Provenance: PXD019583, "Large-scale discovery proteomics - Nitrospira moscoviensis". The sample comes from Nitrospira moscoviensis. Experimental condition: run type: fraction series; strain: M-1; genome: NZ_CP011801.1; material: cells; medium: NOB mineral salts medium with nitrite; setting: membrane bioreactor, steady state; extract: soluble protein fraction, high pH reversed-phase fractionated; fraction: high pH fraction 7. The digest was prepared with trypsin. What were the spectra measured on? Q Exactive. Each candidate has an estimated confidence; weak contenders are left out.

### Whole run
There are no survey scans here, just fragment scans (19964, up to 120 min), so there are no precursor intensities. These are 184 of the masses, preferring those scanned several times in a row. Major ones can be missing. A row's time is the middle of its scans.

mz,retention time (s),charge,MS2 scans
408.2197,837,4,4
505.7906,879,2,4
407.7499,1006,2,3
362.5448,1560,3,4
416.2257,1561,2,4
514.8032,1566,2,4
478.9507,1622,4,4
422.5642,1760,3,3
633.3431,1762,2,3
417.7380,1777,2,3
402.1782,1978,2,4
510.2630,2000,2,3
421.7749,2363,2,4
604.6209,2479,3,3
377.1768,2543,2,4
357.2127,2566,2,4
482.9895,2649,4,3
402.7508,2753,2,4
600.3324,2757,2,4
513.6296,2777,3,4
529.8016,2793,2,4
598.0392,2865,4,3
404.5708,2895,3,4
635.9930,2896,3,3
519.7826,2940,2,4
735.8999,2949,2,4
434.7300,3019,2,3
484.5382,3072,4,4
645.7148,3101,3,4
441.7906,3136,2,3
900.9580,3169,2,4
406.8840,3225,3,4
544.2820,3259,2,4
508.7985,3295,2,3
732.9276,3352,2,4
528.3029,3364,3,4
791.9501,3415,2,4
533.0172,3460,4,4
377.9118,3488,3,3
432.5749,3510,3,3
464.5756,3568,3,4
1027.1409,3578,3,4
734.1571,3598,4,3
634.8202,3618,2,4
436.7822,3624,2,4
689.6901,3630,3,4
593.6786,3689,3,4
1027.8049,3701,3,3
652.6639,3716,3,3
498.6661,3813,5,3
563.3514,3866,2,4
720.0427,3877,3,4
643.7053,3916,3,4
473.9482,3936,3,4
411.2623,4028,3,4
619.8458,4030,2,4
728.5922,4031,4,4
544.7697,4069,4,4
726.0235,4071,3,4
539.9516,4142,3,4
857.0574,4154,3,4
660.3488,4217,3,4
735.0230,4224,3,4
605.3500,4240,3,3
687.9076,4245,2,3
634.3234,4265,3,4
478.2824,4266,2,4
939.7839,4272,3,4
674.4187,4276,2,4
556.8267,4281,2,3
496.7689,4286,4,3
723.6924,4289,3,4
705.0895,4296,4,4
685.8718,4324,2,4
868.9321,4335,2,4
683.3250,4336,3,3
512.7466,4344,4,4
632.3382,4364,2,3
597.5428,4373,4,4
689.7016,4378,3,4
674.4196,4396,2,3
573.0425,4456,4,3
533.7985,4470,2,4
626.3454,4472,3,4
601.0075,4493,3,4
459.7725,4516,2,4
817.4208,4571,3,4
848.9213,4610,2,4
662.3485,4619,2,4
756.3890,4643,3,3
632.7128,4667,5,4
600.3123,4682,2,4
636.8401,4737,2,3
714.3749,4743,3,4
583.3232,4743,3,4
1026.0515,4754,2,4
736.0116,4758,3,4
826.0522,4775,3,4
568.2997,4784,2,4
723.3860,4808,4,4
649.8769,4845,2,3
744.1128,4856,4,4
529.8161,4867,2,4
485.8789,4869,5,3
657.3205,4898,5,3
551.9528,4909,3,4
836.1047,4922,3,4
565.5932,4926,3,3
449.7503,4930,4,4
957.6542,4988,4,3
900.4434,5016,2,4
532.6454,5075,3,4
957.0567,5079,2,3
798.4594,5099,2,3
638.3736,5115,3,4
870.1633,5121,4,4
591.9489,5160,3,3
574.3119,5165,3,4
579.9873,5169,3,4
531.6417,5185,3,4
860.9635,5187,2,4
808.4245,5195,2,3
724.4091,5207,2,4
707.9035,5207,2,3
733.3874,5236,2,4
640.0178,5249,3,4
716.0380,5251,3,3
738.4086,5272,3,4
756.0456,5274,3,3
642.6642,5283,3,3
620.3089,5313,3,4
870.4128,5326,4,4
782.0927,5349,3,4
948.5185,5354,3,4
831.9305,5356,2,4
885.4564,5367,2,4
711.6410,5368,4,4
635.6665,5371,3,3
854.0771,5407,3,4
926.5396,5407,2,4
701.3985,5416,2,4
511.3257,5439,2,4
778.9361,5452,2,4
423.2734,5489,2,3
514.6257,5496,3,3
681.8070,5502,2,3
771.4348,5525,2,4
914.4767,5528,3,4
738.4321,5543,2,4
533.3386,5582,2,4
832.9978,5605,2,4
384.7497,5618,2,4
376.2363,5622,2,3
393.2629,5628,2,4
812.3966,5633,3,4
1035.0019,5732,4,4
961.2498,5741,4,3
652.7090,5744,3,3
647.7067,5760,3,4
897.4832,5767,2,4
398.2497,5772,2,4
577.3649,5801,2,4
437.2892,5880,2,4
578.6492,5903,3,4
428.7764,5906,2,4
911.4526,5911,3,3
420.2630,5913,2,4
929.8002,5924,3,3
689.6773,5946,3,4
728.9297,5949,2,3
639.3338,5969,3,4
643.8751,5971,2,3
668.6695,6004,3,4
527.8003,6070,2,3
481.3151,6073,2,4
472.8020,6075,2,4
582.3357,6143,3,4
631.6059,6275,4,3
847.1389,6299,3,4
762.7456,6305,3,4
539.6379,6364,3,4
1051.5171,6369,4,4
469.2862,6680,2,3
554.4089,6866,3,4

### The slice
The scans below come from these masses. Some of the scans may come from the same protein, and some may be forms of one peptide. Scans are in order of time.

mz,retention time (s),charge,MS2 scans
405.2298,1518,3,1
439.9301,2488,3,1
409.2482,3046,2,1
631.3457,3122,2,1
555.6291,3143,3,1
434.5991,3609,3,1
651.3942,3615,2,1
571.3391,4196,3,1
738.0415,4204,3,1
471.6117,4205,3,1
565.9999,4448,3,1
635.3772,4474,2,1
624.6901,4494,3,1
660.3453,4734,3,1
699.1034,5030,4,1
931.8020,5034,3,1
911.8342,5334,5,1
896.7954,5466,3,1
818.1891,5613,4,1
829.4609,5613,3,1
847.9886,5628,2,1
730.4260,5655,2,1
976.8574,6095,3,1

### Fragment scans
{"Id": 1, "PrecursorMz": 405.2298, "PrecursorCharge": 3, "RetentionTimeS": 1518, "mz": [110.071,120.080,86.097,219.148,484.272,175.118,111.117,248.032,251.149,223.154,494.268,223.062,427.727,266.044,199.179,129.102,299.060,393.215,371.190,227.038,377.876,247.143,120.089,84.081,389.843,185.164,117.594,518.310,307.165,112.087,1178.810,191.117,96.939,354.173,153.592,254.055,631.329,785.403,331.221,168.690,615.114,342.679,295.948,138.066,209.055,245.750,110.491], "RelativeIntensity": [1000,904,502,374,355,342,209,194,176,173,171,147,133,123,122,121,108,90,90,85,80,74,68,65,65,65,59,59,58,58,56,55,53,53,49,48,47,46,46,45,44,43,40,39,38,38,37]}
Proposed peptide: FVILGHSERR - confident
Protein: Triosephosphate isomerase (tpiA, A0A0K2G987)
Explained peaks: 86.097 [imm L/I], 110.071 [imm H], 112.087 [imm R-17], 120.080 [imm F], 175.118 [y1], 219.148 [a2], 247.143 [b2], 331.221 [y2], 342.679 [y5^2+], 371.190 [y6^2+], 427.727 [y7^2+], 484.272 [y8^2+]

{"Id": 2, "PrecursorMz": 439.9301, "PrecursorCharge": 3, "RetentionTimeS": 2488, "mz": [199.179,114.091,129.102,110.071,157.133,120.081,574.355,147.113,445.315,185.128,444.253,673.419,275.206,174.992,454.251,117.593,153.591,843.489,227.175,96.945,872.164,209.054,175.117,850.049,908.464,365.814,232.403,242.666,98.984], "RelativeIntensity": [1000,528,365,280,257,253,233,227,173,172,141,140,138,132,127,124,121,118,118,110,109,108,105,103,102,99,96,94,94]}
Proposed peptide: LILASM[Oxidation]VEGIKK - confident
Protein: Phosphoribosylformylglycinamidine synthase subunit PurQ (purQ, A0A0K2G9V6)
Explained peaks: 129.102 [y1-18], 147.113 [y1], 199.179 [a2], 227.175 [b2], 275.206 [y2], 445.315 [y4], 454.251 [y8^2+], 574.355 [y5], 673.419 [y6], 843.489 [y8-64]

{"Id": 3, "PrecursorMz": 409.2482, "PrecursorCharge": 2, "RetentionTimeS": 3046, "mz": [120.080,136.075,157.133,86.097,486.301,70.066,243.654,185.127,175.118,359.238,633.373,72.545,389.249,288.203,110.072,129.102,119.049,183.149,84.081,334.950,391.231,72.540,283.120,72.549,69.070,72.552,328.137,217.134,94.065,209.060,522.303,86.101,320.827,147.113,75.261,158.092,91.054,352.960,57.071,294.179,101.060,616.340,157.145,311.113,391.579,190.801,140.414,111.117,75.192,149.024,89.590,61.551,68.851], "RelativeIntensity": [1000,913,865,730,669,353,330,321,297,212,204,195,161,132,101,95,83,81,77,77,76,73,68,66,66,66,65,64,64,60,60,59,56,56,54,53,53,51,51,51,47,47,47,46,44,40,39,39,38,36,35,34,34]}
Proposed peptide: ALFPTIR - confident
Protein: Aspartate carbamoyltransferase (pyrB, A0A0K2GFI1)
Explained peaks: 70.066 [imm P], 86.097 [imm L/I], 120.080 [imm F], 157.133 [a2], 158.092 [y1-17], 175.118 [y1], 185.127 [b2], 243.654 [y4^2+], 288.203 [y2], 389.249 [y3], 486.301 [y4], 616.340 [y5-17], 633.373 [y5]

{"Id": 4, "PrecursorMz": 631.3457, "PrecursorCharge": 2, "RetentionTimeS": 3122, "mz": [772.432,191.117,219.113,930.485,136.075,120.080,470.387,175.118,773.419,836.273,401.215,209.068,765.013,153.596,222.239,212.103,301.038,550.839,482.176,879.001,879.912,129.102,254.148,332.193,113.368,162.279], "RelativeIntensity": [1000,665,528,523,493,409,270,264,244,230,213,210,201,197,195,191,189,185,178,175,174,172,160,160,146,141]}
Proposed peptide: AFLSAPSTLAQR - probable
Protein: RNA polymerase subunit sigma-24 (NITMOv2_0454, A0A0K2G7H5)
Explained peaks: 120.080 [imm F], 175.118 [y1], 191.117 [a2], 219.113 [b2], 332.193 [b3], 401.215 [b4-18], 772.432 [y7], 930.485 [y9]

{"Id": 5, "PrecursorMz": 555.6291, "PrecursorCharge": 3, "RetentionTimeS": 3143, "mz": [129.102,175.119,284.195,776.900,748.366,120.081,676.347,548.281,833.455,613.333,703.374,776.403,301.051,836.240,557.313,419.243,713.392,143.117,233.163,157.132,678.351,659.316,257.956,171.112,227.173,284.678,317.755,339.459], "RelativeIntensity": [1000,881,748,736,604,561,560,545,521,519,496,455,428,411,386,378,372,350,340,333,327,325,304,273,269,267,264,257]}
Proposed peptide: IFSRDELKQELMR - confident
Protein: UDP-glucose 4-epimerase (capD, A0A0K2GG11)
Explained peaks: 120.081 [imm F], 175.119 [y1], 233.163 [a2], 419.243 [y3], 548.281 [y4], 659.316 [y5-17], 676.347 [y5], 748.366 [b6], 776.403 [y12^2+], 776.900 [y12^2+ iso1]

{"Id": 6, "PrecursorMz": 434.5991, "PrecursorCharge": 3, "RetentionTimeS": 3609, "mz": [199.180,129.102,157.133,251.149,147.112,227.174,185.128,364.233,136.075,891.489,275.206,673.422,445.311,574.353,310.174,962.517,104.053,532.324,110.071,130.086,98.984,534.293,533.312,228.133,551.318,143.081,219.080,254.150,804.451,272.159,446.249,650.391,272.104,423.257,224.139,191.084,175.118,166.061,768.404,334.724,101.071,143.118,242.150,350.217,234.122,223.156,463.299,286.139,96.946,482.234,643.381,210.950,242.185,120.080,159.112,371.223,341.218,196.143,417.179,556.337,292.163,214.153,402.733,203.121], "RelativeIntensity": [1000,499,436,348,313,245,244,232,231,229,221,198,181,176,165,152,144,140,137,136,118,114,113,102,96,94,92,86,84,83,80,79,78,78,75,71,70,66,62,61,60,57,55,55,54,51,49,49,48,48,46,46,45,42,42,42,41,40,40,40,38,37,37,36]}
Against scan 2, the neutral mass is about 15.99 Da lighter. Recurring here: scan 2's b2, y1, y2, y4, y5 and y6. Moved by the same mass, divided by the ion's charge: scan 2's y8^2+ to 446.249.
Proposed peptide: LILASMVEGIKK - confident
Protein: Phosphoribosylformylglycinamidine synthase subunit PurQ (purQ, A0A0K2G9V6)
Explained peaks: 104.053 [imm M], 129.102 [y1-18], 130.086 [y1-17], 147.112 [y1], 199.180 [a2], 223.156 [y4^2+], 227.174 [b2], 254.150 [LAS-18 internal], 272.159 [LAS internal], 275.206 [y2], 286.139 [VEG internal], 402.733 [y7^2+], 417.179 [MVEG internal], 445.311 [y4], 446.249 [y8^2+], 556.337 [y5-18], 574.353 [y5], 673.422 [y6], 804.451 [y7], 891.489 [y8], 962.517 [y9]

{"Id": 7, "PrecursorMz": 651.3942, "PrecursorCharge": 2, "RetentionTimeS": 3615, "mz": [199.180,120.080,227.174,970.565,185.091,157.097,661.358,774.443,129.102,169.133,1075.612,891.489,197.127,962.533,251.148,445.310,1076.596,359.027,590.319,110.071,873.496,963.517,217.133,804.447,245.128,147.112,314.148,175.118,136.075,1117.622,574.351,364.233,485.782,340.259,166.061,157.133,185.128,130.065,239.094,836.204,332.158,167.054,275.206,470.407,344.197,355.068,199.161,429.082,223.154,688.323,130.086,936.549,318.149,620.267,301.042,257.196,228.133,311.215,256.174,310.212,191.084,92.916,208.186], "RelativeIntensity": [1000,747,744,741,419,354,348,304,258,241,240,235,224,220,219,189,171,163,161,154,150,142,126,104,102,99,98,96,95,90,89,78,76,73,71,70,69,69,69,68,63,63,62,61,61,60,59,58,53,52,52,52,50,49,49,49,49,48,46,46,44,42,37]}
Same neutral mass as scan 6, at another charge and at about the same time. Shared peaks include that scan's b2, y1, y2, y4, y5, y8 and y9.
Proposed peptide: LILASMVEGIKK - confident
Protein: Phosphoribosylformylglycinamidine synthase subunit PurQ (purQ, A0A0K2G9V6)
Explained peaks: 129.102 [y1-18], 130.086 [y1-17], 147.112 [y1], 199.180 [a2], 227.174 [b2], 257.196 [y2-18], 275.206 [y2], 318.149 [SMV internal], 340.259 [b3], 445.310 [y4], 574.351 [y5], 891.489 [y8], 962.533 [y9], 1075.612 [y10]
Another precursor seems to contribute: SPFPVIASGGITR, charge 2, m/z 651.36; its peaks: 175.118 [y1], 185.091 [b2], 332.158 [b3], 590.319 [y6], 661.358 [y7], 774.443 [y8], 970.565 [y10], 1117.622 [y11]

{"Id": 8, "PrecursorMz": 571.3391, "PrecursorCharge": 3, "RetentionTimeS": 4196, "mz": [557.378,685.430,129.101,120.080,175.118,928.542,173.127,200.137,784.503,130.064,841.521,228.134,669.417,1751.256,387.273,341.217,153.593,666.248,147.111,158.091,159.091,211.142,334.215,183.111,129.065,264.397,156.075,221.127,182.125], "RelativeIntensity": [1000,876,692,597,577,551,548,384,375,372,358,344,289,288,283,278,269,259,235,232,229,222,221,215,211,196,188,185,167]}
Proposed peptide: QVLLTTQSGVQGIVLR - confident
Protein: Lipoprotein-releasing system, transmembrane protein LolC (lolC, A0A0K2GDK8)
Explained peaks: 158.091 [y1-17], 175.118 [y1], 200.137 [a2], 228.134 [b2], 341.217 [b3], 387.273 [y3], 557.378 [y5], 685.430 [y6], 784.503 [y7], 841.521 [y8], 928.542 [y9]

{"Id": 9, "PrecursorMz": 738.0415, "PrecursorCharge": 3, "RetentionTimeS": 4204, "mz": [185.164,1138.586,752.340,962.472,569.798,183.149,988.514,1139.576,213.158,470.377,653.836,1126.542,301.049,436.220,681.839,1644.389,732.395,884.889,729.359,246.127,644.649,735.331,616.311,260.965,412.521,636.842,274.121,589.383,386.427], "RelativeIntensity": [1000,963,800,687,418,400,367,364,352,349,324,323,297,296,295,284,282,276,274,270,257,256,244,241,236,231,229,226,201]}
Proposed peptide: VIC[Carbamidomethyl]LSTDKAVYPINAMGMTK - probable
Protein: UDP-glucose 4-epimerase (capD, A0A0K2GG11)
Explained peaks: 185.164 [a2], 213.158 [b2], 436.220 [y4], 752.340 [y7], 962.472 [y9], 988.514 [b9]

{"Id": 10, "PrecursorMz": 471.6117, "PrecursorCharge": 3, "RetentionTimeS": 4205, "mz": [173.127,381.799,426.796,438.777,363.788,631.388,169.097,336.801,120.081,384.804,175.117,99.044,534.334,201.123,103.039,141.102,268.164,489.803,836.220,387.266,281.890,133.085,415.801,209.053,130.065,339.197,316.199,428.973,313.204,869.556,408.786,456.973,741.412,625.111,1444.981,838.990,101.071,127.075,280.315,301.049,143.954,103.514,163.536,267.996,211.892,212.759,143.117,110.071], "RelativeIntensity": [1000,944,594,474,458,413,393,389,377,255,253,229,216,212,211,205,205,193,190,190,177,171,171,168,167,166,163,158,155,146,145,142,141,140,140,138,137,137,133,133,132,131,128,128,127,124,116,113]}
Proposed peptide: TVPAVAAATPFVLR - probable
Protein: Lipoprotein-releasing system, transmembrane protein LolC (lolC, A0A0K2GDK8)
Explained peaks: 120.081 [imm F], 173.127 [a2], 175.117 [y1], 201.123 [b2], 268.164 [VPA internal], 316.199 [y5^2+], 387.266 [y3], 534.334 [y4], 631.388 [y5]

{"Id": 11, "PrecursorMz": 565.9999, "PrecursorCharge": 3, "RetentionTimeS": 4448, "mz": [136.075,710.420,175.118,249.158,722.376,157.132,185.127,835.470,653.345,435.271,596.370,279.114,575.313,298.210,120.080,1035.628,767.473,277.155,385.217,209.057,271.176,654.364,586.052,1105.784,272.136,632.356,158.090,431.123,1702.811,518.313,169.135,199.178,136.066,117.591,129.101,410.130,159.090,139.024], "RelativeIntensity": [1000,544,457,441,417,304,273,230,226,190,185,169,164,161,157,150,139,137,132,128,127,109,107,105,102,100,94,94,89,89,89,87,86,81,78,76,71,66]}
Proposed peptide: YLLDRPPLAAALINR - probable
Protein: Methanolan biosynthesis EpsI domain-containing protein (NITMOv2_3188, A0A0K2GG33)
Explained peaks: 136.075 [imm Y], 158.090 [y1-17], 175.118 [y1], 249.158 [a2], 272.136 [y2-17], 277.155 [b2], 385.217 [y3-17], 518.313 [y10^2+], 596.370 [y11^2+], 710.420 [y13^2+], 1035.628 [y10]
Another precursor seems to contribute: ALLLFETVAR, charge 2, m/z 566.84; its peaks: 185.127 [b2], 298.210 [b3], 575.313 [y5], 722.376 [y6], 835.470 [y7]

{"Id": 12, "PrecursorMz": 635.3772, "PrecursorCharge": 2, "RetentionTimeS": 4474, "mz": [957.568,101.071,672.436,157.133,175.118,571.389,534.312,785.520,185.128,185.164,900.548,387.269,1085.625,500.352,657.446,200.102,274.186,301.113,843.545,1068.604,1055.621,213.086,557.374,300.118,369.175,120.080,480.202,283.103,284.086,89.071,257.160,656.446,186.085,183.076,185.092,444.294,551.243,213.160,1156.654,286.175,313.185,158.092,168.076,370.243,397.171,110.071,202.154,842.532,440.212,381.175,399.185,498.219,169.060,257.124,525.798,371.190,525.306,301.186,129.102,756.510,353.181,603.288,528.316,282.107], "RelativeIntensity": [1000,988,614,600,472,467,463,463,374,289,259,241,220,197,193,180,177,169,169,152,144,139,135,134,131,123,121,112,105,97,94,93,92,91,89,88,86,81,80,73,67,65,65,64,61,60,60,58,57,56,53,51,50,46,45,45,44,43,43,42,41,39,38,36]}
Proposed peptide: LAQGDLTALLVR - confident
Protein: Uncharacterized protein (NITMOv2_1173, A0A0K2G9R6)
Explained peaks: 101.071 [imm Q], 157.133 [a2], 158.092 [y1-17], 175.118 [y1], 185.128 [b2], 185.164 [LV-28 internal], 186.085 [QG internal], 200.102 [AQ internal], 213.160 [LV internal], 257.124 [AQG internal], 257.160 [y2-17], 274.186 [y2], 286.175 [LTA internal], 301.113 [QGD internal], 313.185 [b3], 353.181 [b4-17], 370.243 [y3-17], 387.269 [y3], 500.352 [y4], 534.312 [y10-18^2+], 571.389 [y5], 672.436 [y6], 785.520 [y7], 900.548 [y8], 957.568 [y9], 1068.604 [y10-17], 1085.625 [y10], 1156.654 [y11]

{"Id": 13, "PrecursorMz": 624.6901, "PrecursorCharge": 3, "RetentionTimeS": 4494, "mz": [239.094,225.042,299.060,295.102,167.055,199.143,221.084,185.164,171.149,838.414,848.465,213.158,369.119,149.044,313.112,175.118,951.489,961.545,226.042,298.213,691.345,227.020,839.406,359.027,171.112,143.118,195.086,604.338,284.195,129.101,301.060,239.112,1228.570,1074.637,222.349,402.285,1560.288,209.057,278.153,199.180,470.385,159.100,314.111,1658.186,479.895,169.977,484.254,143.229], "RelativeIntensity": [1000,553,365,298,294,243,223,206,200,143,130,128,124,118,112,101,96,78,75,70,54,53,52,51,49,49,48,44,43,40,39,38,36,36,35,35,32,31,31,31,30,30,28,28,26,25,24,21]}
Proposed peptide: IVAVVNSDLIMLSDVKR - probable
Protein: Putative Peptidylprolyl isomerase (NITMOv2_4629, A0A0K2GJ80)
Explained peaks: 175.118 [y1], 185.164 [a2], 213.158 [b2], 284.195 [b3], 402.285 [y3], 604.338 [y5], 848.465 [y7], 961.545 [y8], 1074.637 [y9]

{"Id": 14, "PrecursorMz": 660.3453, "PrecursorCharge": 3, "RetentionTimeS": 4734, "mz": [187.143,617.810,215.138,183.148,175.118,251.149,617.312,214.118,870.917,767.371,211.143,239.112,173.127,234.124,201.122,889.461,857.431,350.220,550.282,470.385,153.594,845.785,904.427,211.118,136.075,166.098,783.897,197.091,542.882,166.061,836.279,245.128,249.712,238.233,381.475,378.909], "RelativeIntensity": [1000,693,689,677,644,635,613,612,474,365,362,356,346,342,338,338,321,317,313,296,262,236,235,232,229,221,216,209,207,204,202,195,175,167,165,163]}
Proposed peptide: TLTPTTFSLLHATDFASR - probable
Protein: Thymidylate kinase (tmk, A0A0K2GJB0)
Explained peaks: 175.118 [y1], 187.143 [a2], 215.138 [b2], 245.128 [y2-17], 767.371 [y7], 783.897 [y14^2+], 904.427 [y8]

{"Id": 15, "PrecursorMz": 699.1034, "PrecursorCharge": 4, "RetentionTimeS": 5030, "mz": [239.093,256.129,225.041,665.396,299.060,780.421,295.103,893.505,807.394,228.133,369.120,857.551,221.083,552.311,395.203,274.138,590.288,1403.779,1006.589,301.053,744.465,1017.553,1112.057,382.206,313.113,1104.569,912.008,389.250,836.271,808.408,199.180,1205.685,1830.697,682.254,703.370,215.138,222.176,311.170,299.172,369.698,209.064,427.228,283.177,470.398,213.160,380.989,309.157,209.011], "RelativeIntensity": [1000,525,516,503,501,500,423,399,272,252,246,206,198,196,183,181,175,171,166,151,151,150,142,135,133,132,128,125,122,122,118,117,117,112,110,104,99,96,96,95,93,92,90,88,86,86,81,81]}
Proposed peptide: SSVINAGDGWHEHPTQALLDLYTIR - probable
Protein: Aspartate carbamoyltransferase (pyrB, A0A0K2GFI1)
Explained peaks: 256.129 [b3-18], 274.138 [b3], 299.172 [INA internal], 389.250 [y3], 552.311 [y4], 665.396 [y5], 780.421 [y6], 893.505 [y7], 1006.589 [y8], 1205.685 [y10], 1403.779 [y12]

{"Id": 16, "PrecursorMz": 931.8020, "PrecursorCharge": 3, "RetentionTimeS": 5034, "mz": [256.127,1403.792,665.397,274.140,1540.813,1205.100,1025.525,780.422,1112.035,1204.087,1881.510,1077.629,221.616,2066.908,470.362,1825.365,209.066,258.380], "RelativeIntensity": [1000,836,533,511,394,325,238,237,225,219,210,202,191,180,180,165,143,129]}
The same neutral mass as scan 15, at another charge and at about the same time. Shared peaks include that scan's b3, y5, y6 and y12.
Proposed peptide: SSVINAGDGWHEHPTQALLDLYTIR - probable
Protein: Aspartate carbamoyltransferase (pyrB, A0A0K2GFI1)
Explained peaks: 256.127 [b3-18], 274.140 [b3], 665.397 [y5], 780.422 [y6], 1025.525 [y17^2+], 1077.629 [y9], 1204.087 [y21^2+], 1403.792 [y12]

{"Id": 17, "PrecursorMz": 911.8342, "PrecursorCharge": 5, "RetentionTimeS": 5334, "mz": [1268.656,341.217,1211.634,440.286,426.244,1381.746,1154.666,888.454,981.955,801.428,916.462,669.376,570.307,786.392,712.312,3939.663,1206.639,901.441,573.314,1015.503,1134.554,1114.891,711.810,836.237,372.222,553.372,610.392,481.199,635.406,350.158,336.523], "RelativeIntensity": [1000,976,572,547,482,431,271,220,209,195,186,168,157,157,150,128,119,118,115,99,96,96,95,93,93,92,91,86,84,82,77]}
Proposed peptide: unknown
Some peaks fit a peptide that may have been co-isolated: VIQVIGPVVDVEFPPGR, charge 2, m/z 911.02; its peaks: 341.217 [b3], 426.244 [y4], 440.286 [b4], 553.372 [b5], 573.314 [y5], 610.392 [b6], 801.428 [y7], 1211.634 [y11], 1268.656 [y12], 1381.746 [y13]

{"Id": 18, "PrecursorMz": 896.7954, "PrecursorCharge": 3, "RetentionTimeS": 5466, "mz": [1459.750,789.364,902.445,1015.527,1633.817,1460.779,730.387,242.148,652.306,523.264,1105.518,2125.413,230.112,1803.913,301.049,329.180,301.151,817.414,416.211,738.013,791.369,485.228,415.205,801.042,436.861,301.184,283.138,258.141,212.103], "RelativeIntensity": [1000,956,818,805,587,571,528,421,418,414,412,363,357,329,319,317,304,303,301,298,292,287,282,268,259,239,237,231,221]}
Proposed peptide: GIADGLQASAAVSSPTFVLIHEYQGR selected as M+1 - probable
Protein: tRNA threonylcarbamoyladenosine biosynthesis protein TsaE (NITMOv2_4472, A0A0K2GIT3)
Explained peaks: 212.103 [ASA-18 internal], 230.112 [ASA internal], 242.148 [b3], 301.151 [ASAA internal], 329.180 [SAAV internal], 523.264 [y4], 652.306 [y5], 730.387 [y12^2+], 789.364 [y6], 817.414 [y14^2+], 902.445 [y7], 1015.527 [y8], 1459.750 [y12], 1633.817 [y14], 1803.913 [y16]

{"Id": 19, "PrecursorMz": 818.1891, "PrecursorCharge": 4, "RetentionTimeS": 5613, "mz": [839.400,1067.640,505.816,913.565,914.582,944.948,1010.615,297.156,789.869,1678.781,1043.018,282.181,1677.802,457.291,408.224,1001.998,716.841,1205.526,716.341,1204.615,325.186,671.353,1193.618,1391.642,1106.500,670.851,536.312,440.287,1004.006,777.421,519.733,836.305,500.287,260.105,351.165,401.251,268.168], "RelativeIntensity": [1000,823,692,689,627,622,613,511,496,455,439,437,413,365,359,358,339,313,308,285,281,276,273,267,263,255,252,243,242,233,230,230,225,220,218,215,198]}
Proposed peptide: no reliable match

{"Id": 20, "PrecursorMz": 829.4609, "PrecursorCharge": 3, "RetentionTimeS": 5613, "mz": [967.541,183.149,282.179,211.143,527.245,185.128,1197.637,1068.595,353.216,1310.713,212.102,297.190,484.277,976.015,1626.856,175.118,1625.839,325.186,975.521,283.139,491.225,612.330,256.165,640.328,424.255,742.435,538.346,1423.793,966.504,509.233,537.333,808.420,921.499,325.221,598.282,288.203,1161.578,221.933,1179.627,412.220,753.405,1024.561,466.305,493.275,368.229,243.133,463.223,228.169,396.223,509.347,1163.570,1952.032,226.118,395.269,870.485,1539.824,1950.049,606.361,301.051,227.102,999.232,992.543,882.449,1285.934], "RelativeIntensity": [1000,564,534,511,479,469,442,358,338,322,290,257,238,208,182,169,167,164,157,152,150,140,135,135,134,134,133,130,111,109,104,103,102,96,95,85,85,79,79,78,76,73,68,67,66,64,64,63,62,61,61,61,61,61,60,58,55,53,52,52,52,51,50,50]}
Proposed peptide: AIAPLAPGGISDIIETPQGFHIIR - confident
Protein: Putative Peptidylprolyl isomerase (NITMOv2_4629, A0A0K2GJ80)
Explained peaks: 175.118 [y1], 183.149 [PL-28 internal], 185.128 [b2], 211.143 [PL internal], 212.102 [PGG internal], 226.118 [PQ internal], 228.169 [a3], 243.133 [IE internal], 256.165 [b3], 282.179 [IAP internal], 283.139 [PQG internal], 288.203 [y2], 325.186 [PGGI internal], 325.221 [a4], 353.216 [b4], 412.220 [PGGIS internal], 466.305 [b5], 484.277 [y8^2+], 493.275 [PLAPGG internal], 527.245 [PGGISD internal], 537.333 [b6], 538.346 [y4], 742.435 [y6], 870.485 [y7], 966.504 [y18-18^2+], 967.541 [y8], 975.521 [y18^2+], 976.015 [y18^2+ iso1], 1068.595 [y9], 1179.627 [y10-18], 1197.637 [y10], 1310.713 [y11], 1423.793 [y12], 1625.839 [y14], 1626.856 [y14 iso1], 1950.049 [y18]

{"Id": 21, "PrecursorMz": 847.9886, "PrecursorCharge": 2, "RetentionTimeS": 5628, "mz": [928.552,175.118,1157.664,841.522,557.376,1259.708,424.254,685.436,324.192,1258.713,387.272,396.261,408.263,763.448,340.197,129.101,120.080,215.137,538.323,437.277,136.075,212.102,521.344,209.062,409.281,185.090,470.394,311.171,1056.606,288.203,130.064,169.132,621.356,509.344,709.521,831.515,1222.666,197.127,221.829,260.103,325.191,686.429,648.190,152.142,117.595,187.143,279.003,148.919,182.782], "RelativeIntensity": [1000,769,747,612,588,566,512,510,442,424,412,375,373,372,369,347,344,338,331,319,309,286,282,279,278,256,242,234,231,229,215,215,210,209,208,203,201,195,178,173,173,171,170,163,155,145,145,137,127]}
Relative to scan 8, this peptide measures about 17.03 Da lighter. The peaks in common include scan 8's y1, y3, y5, y6, y8 and y9. Moved by the same mass: scan 8's b3 to 324.192.
Proposed peptide: [Gln->pyro-Glu]-QVLLTTQSGVQGIVLR - confident
Protein: Lipoprotein-releasing system, transmembrane protein LolC (lolC, A0A0K2GDK8)
Explained peaks: 175.118 [y1], 187.143 [LT-28 internal], 197.127 [LT-18 internal], 215.137 [LT internal], 288.203 [y2], 324.192 [b3], 387.272 [y3], 409.281 [a4], 437.277 [b4], 538.323 [b5], 557.376 [y5], 621.356 [b6-18], 685.436 [y6], 841.522 [y8], 928.552 [y9], 1056.606 [y10], 1157.664 [y11], 1258.713 [y12], 1259.708 [y12 iso1]

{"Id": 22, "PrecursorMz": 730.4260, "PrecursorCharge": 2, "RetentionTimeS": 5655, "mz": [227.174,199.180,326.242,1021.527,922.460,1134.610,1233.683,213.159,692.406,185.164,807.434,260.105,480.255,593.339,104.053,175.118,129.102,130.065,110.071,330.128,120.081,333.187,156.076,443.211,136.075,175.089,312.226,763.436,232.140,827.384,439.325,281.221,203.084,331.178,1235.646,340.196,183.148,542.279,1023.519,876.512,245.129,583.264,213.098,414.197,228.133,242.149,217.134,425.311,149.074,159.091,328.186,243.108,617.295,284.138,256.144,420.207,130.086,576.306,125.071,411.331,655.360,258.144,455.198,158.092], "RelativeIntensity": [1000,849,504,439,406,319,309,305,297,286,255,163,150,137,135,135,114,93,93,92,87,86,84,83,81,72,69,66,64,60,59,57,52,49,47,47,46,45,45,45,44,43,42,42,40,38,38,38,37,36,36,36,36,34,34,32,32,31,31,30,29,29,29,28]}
Proposed peptide: IIVLVDDVLFTGR - confident
Protein: Bifunctional protein PyrR (pyrR, A0A0K2GFJ4)
Explained peaks: 120.081 [imm F], 158.092 [y1-17], 175.118 [y1], 185.164 [IV-28 internal], 199.180 [a2], 213.159 [IV internal], 227.174 [b2], 232.140 [y2], 312.226 [VLV internal], 326.242 [b3], 328.186 [LVD internal], 330.128 [VDD internal], 333.187 [y3], 411.331 [a4], 425.311 [IVLV internal], 439.325 [b4], 443.211 [LVDD internal], 480.255 [y4], 593.339 [y5], 692.406 [y6], 807.434 [y7], 922.460 [y8], 1021.527 [y9], 1134.610 [y10], 1233.683 [y11]

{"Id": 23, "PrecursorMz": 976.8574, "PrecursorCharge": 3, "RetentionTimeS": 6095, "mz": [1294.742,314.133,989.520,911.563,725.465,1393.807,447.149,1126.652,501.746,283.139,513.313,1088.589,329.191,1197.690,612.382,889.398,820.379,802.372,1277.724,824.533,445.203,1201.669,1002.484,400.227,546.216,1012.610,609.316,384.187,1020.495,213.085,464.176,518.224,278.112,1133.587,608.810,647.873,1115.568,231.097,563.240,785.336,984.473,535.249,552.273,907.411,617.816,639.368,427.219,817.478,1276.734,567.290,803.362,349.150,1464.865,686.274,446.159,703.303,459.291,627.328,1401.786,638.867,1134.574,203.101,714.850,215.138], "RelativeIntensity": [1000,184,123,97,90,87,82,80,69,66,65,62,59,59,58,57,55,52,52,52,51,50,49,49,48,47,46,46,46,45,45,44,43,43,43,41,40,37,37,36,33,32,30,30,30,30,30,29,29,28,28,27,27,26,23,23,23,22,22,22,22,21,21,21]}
Proposed peptide: QGYDVGTVSLLTETAVPANTSVLVLAGPR - confident
Protein: Uncharacterized protein (NITMOv2_1173, A0A0K2G9R6)
Explained peaks: 203.101 [TE-28 internal], 213.085 [TE-18 internal], 215.138 [LT internal], 231.097 [TE internal], 283.139 [PAN internal], 329.191 [y3], 349.150 [b3], 384.187 [PANT internal], 400.227 [y4], 446.159 [b4-18], 447.149 [b4-17], 464.176 [b4], 513.313 [y5], 535.249 [a5], 546.216 [b5-17], 563.240 [b5], 612.382 [y6], 638.867 [y13-18^2+], 639.368 [y13-17^2+], 647.873 [y13^2+], 703.303 [b7-18], 725.465 [y7], 802.372 [b8-18], 803.362 [b8-17], 820.379 [b8], 824.533 [y8], 889.398 [b9-18], 907.411 [b9], 911.563 [y9], 1002.484 [b10-18], 1012.610 [y10], 1020.495 [b10], 1115.568 [b11-18], 1126.652 [y11], 1133.587 [b11], 1197.690 [y12], 1276.734 [y13-18], 1277.724 [y13-17], 1294.742 [y13], 1393.807 [y14], 1464.865 [y15]

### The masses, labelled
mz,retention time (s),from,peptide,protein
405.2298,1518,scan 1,FVILGHSERR,tpiA
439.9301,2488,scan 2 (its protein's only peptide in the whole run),LILASM[Oxidation]VEGIKK,purQ (rests on one peptide)
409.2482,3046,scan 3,ALFPTIR,pyrB
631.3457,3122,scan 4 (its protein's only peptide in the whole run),AFLSAPSTLAQR,RNA polymerase subunit sigma-24 (A0A0K2G7H5) (rests on one peptide)
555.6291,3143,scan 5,IFSRDELKQELMR,capD
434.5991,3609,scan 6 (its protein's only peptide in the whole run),LILASMVEGIKK,purQ (rests on one peptide)
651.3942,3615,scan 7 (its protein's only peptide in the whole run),LILASMVEGIKK,purQ (rests on one peptide)
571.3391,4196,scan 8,QVLLTTQSGVQGIVLR,lolC
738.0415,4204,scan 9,VIC[Carbamidomethyl]LSTDKAVYPINAMGMTK,capD
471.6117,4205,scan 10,TVPAVAAATPFVLR,lolC
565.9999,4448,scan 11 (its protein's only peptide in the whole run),YLLDRPPLAAALINR,Methanolan biosynthesis EpsI domain-containing protein (A0A0K2GG33) (rests on one peptide)
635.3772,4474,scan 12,LAQGDLTALLVR,Uncharacterized protein (A0A0K2G9R6)
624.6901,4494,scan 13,IVAVVNSDLIMLSDVKR,Putative Peptidylprolyl isomerase (A0A0K2GJ80)
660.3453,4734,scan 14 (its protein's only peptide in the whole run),TLTPTTFSLLHATDFASR,tmk (rests on one peptide)
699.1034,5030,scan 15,SSVINAGDGWHEHPTQALLDLYTIR,pyrB
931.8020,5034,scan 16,SSVINAGDGWHEHPTQALLDLYTIR,pyrB
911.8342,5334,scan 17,unknown,-
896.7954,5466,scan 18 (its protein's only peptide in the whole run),GIADGLQASAAVSSPTFVLIHEYQGR selected as M+1,tRNA threonylcarbamoyladenosine biosynthesis protein TsaE (A0A0K2GIT3) (rests on one peptide)
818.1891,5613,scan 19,unknown,-
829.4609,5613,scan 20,AIAPLAPGGISDIIETPQGFHIIR,Putative Peptidylprolyl isomerase (A0A0K2GJ80)
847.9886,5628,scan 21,[Gln->pyro-Glu]-QVLLTTQSGVQGIVLR,lolC
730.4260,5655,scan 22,IIVLVDDVLFTGR,pyrR
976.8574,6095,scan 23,QGYDVGTVSLLTETAVPANTSVLVLAGPR,Uncharacterized protein (A0A0K2G9R6)

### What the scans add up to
- Scans 3, 15 and 16: 2 peptides of Aspartate carbamoyltransferase (pyrB, A0A0K2GFI1). These scans cover residues 124-148 and 232-238 of its 306 residues.
- Scans 5 and 9: 2 peptides of UDP-glucose 4-epimerase (capD, A0A0K2GG11). These scans cover residues 37-49 and 122-141 of its 341 residues.
- Scans 8, 10 and 21: 2 peptides of Lipoprotein-releasing system, transmembrane protein LolC (lolC, A0A0K2GDK8). These scans cover residues 88-117 of its 425 residues.
- Scans 12 and 23: 2 peptides of Uncharacterized protein (NITMOv2_1173, A0A0K2G9R6). These scans cover residues 238-266 and 322-333 of its 507 residues.
- Scans 13 and 20: 2 peptides of Putative Peptidylprolyl isomerase (NITMOv2_4629, A0A0K2GJ80). These scans cover residues 46-62 and 253-276 of its 325 residues.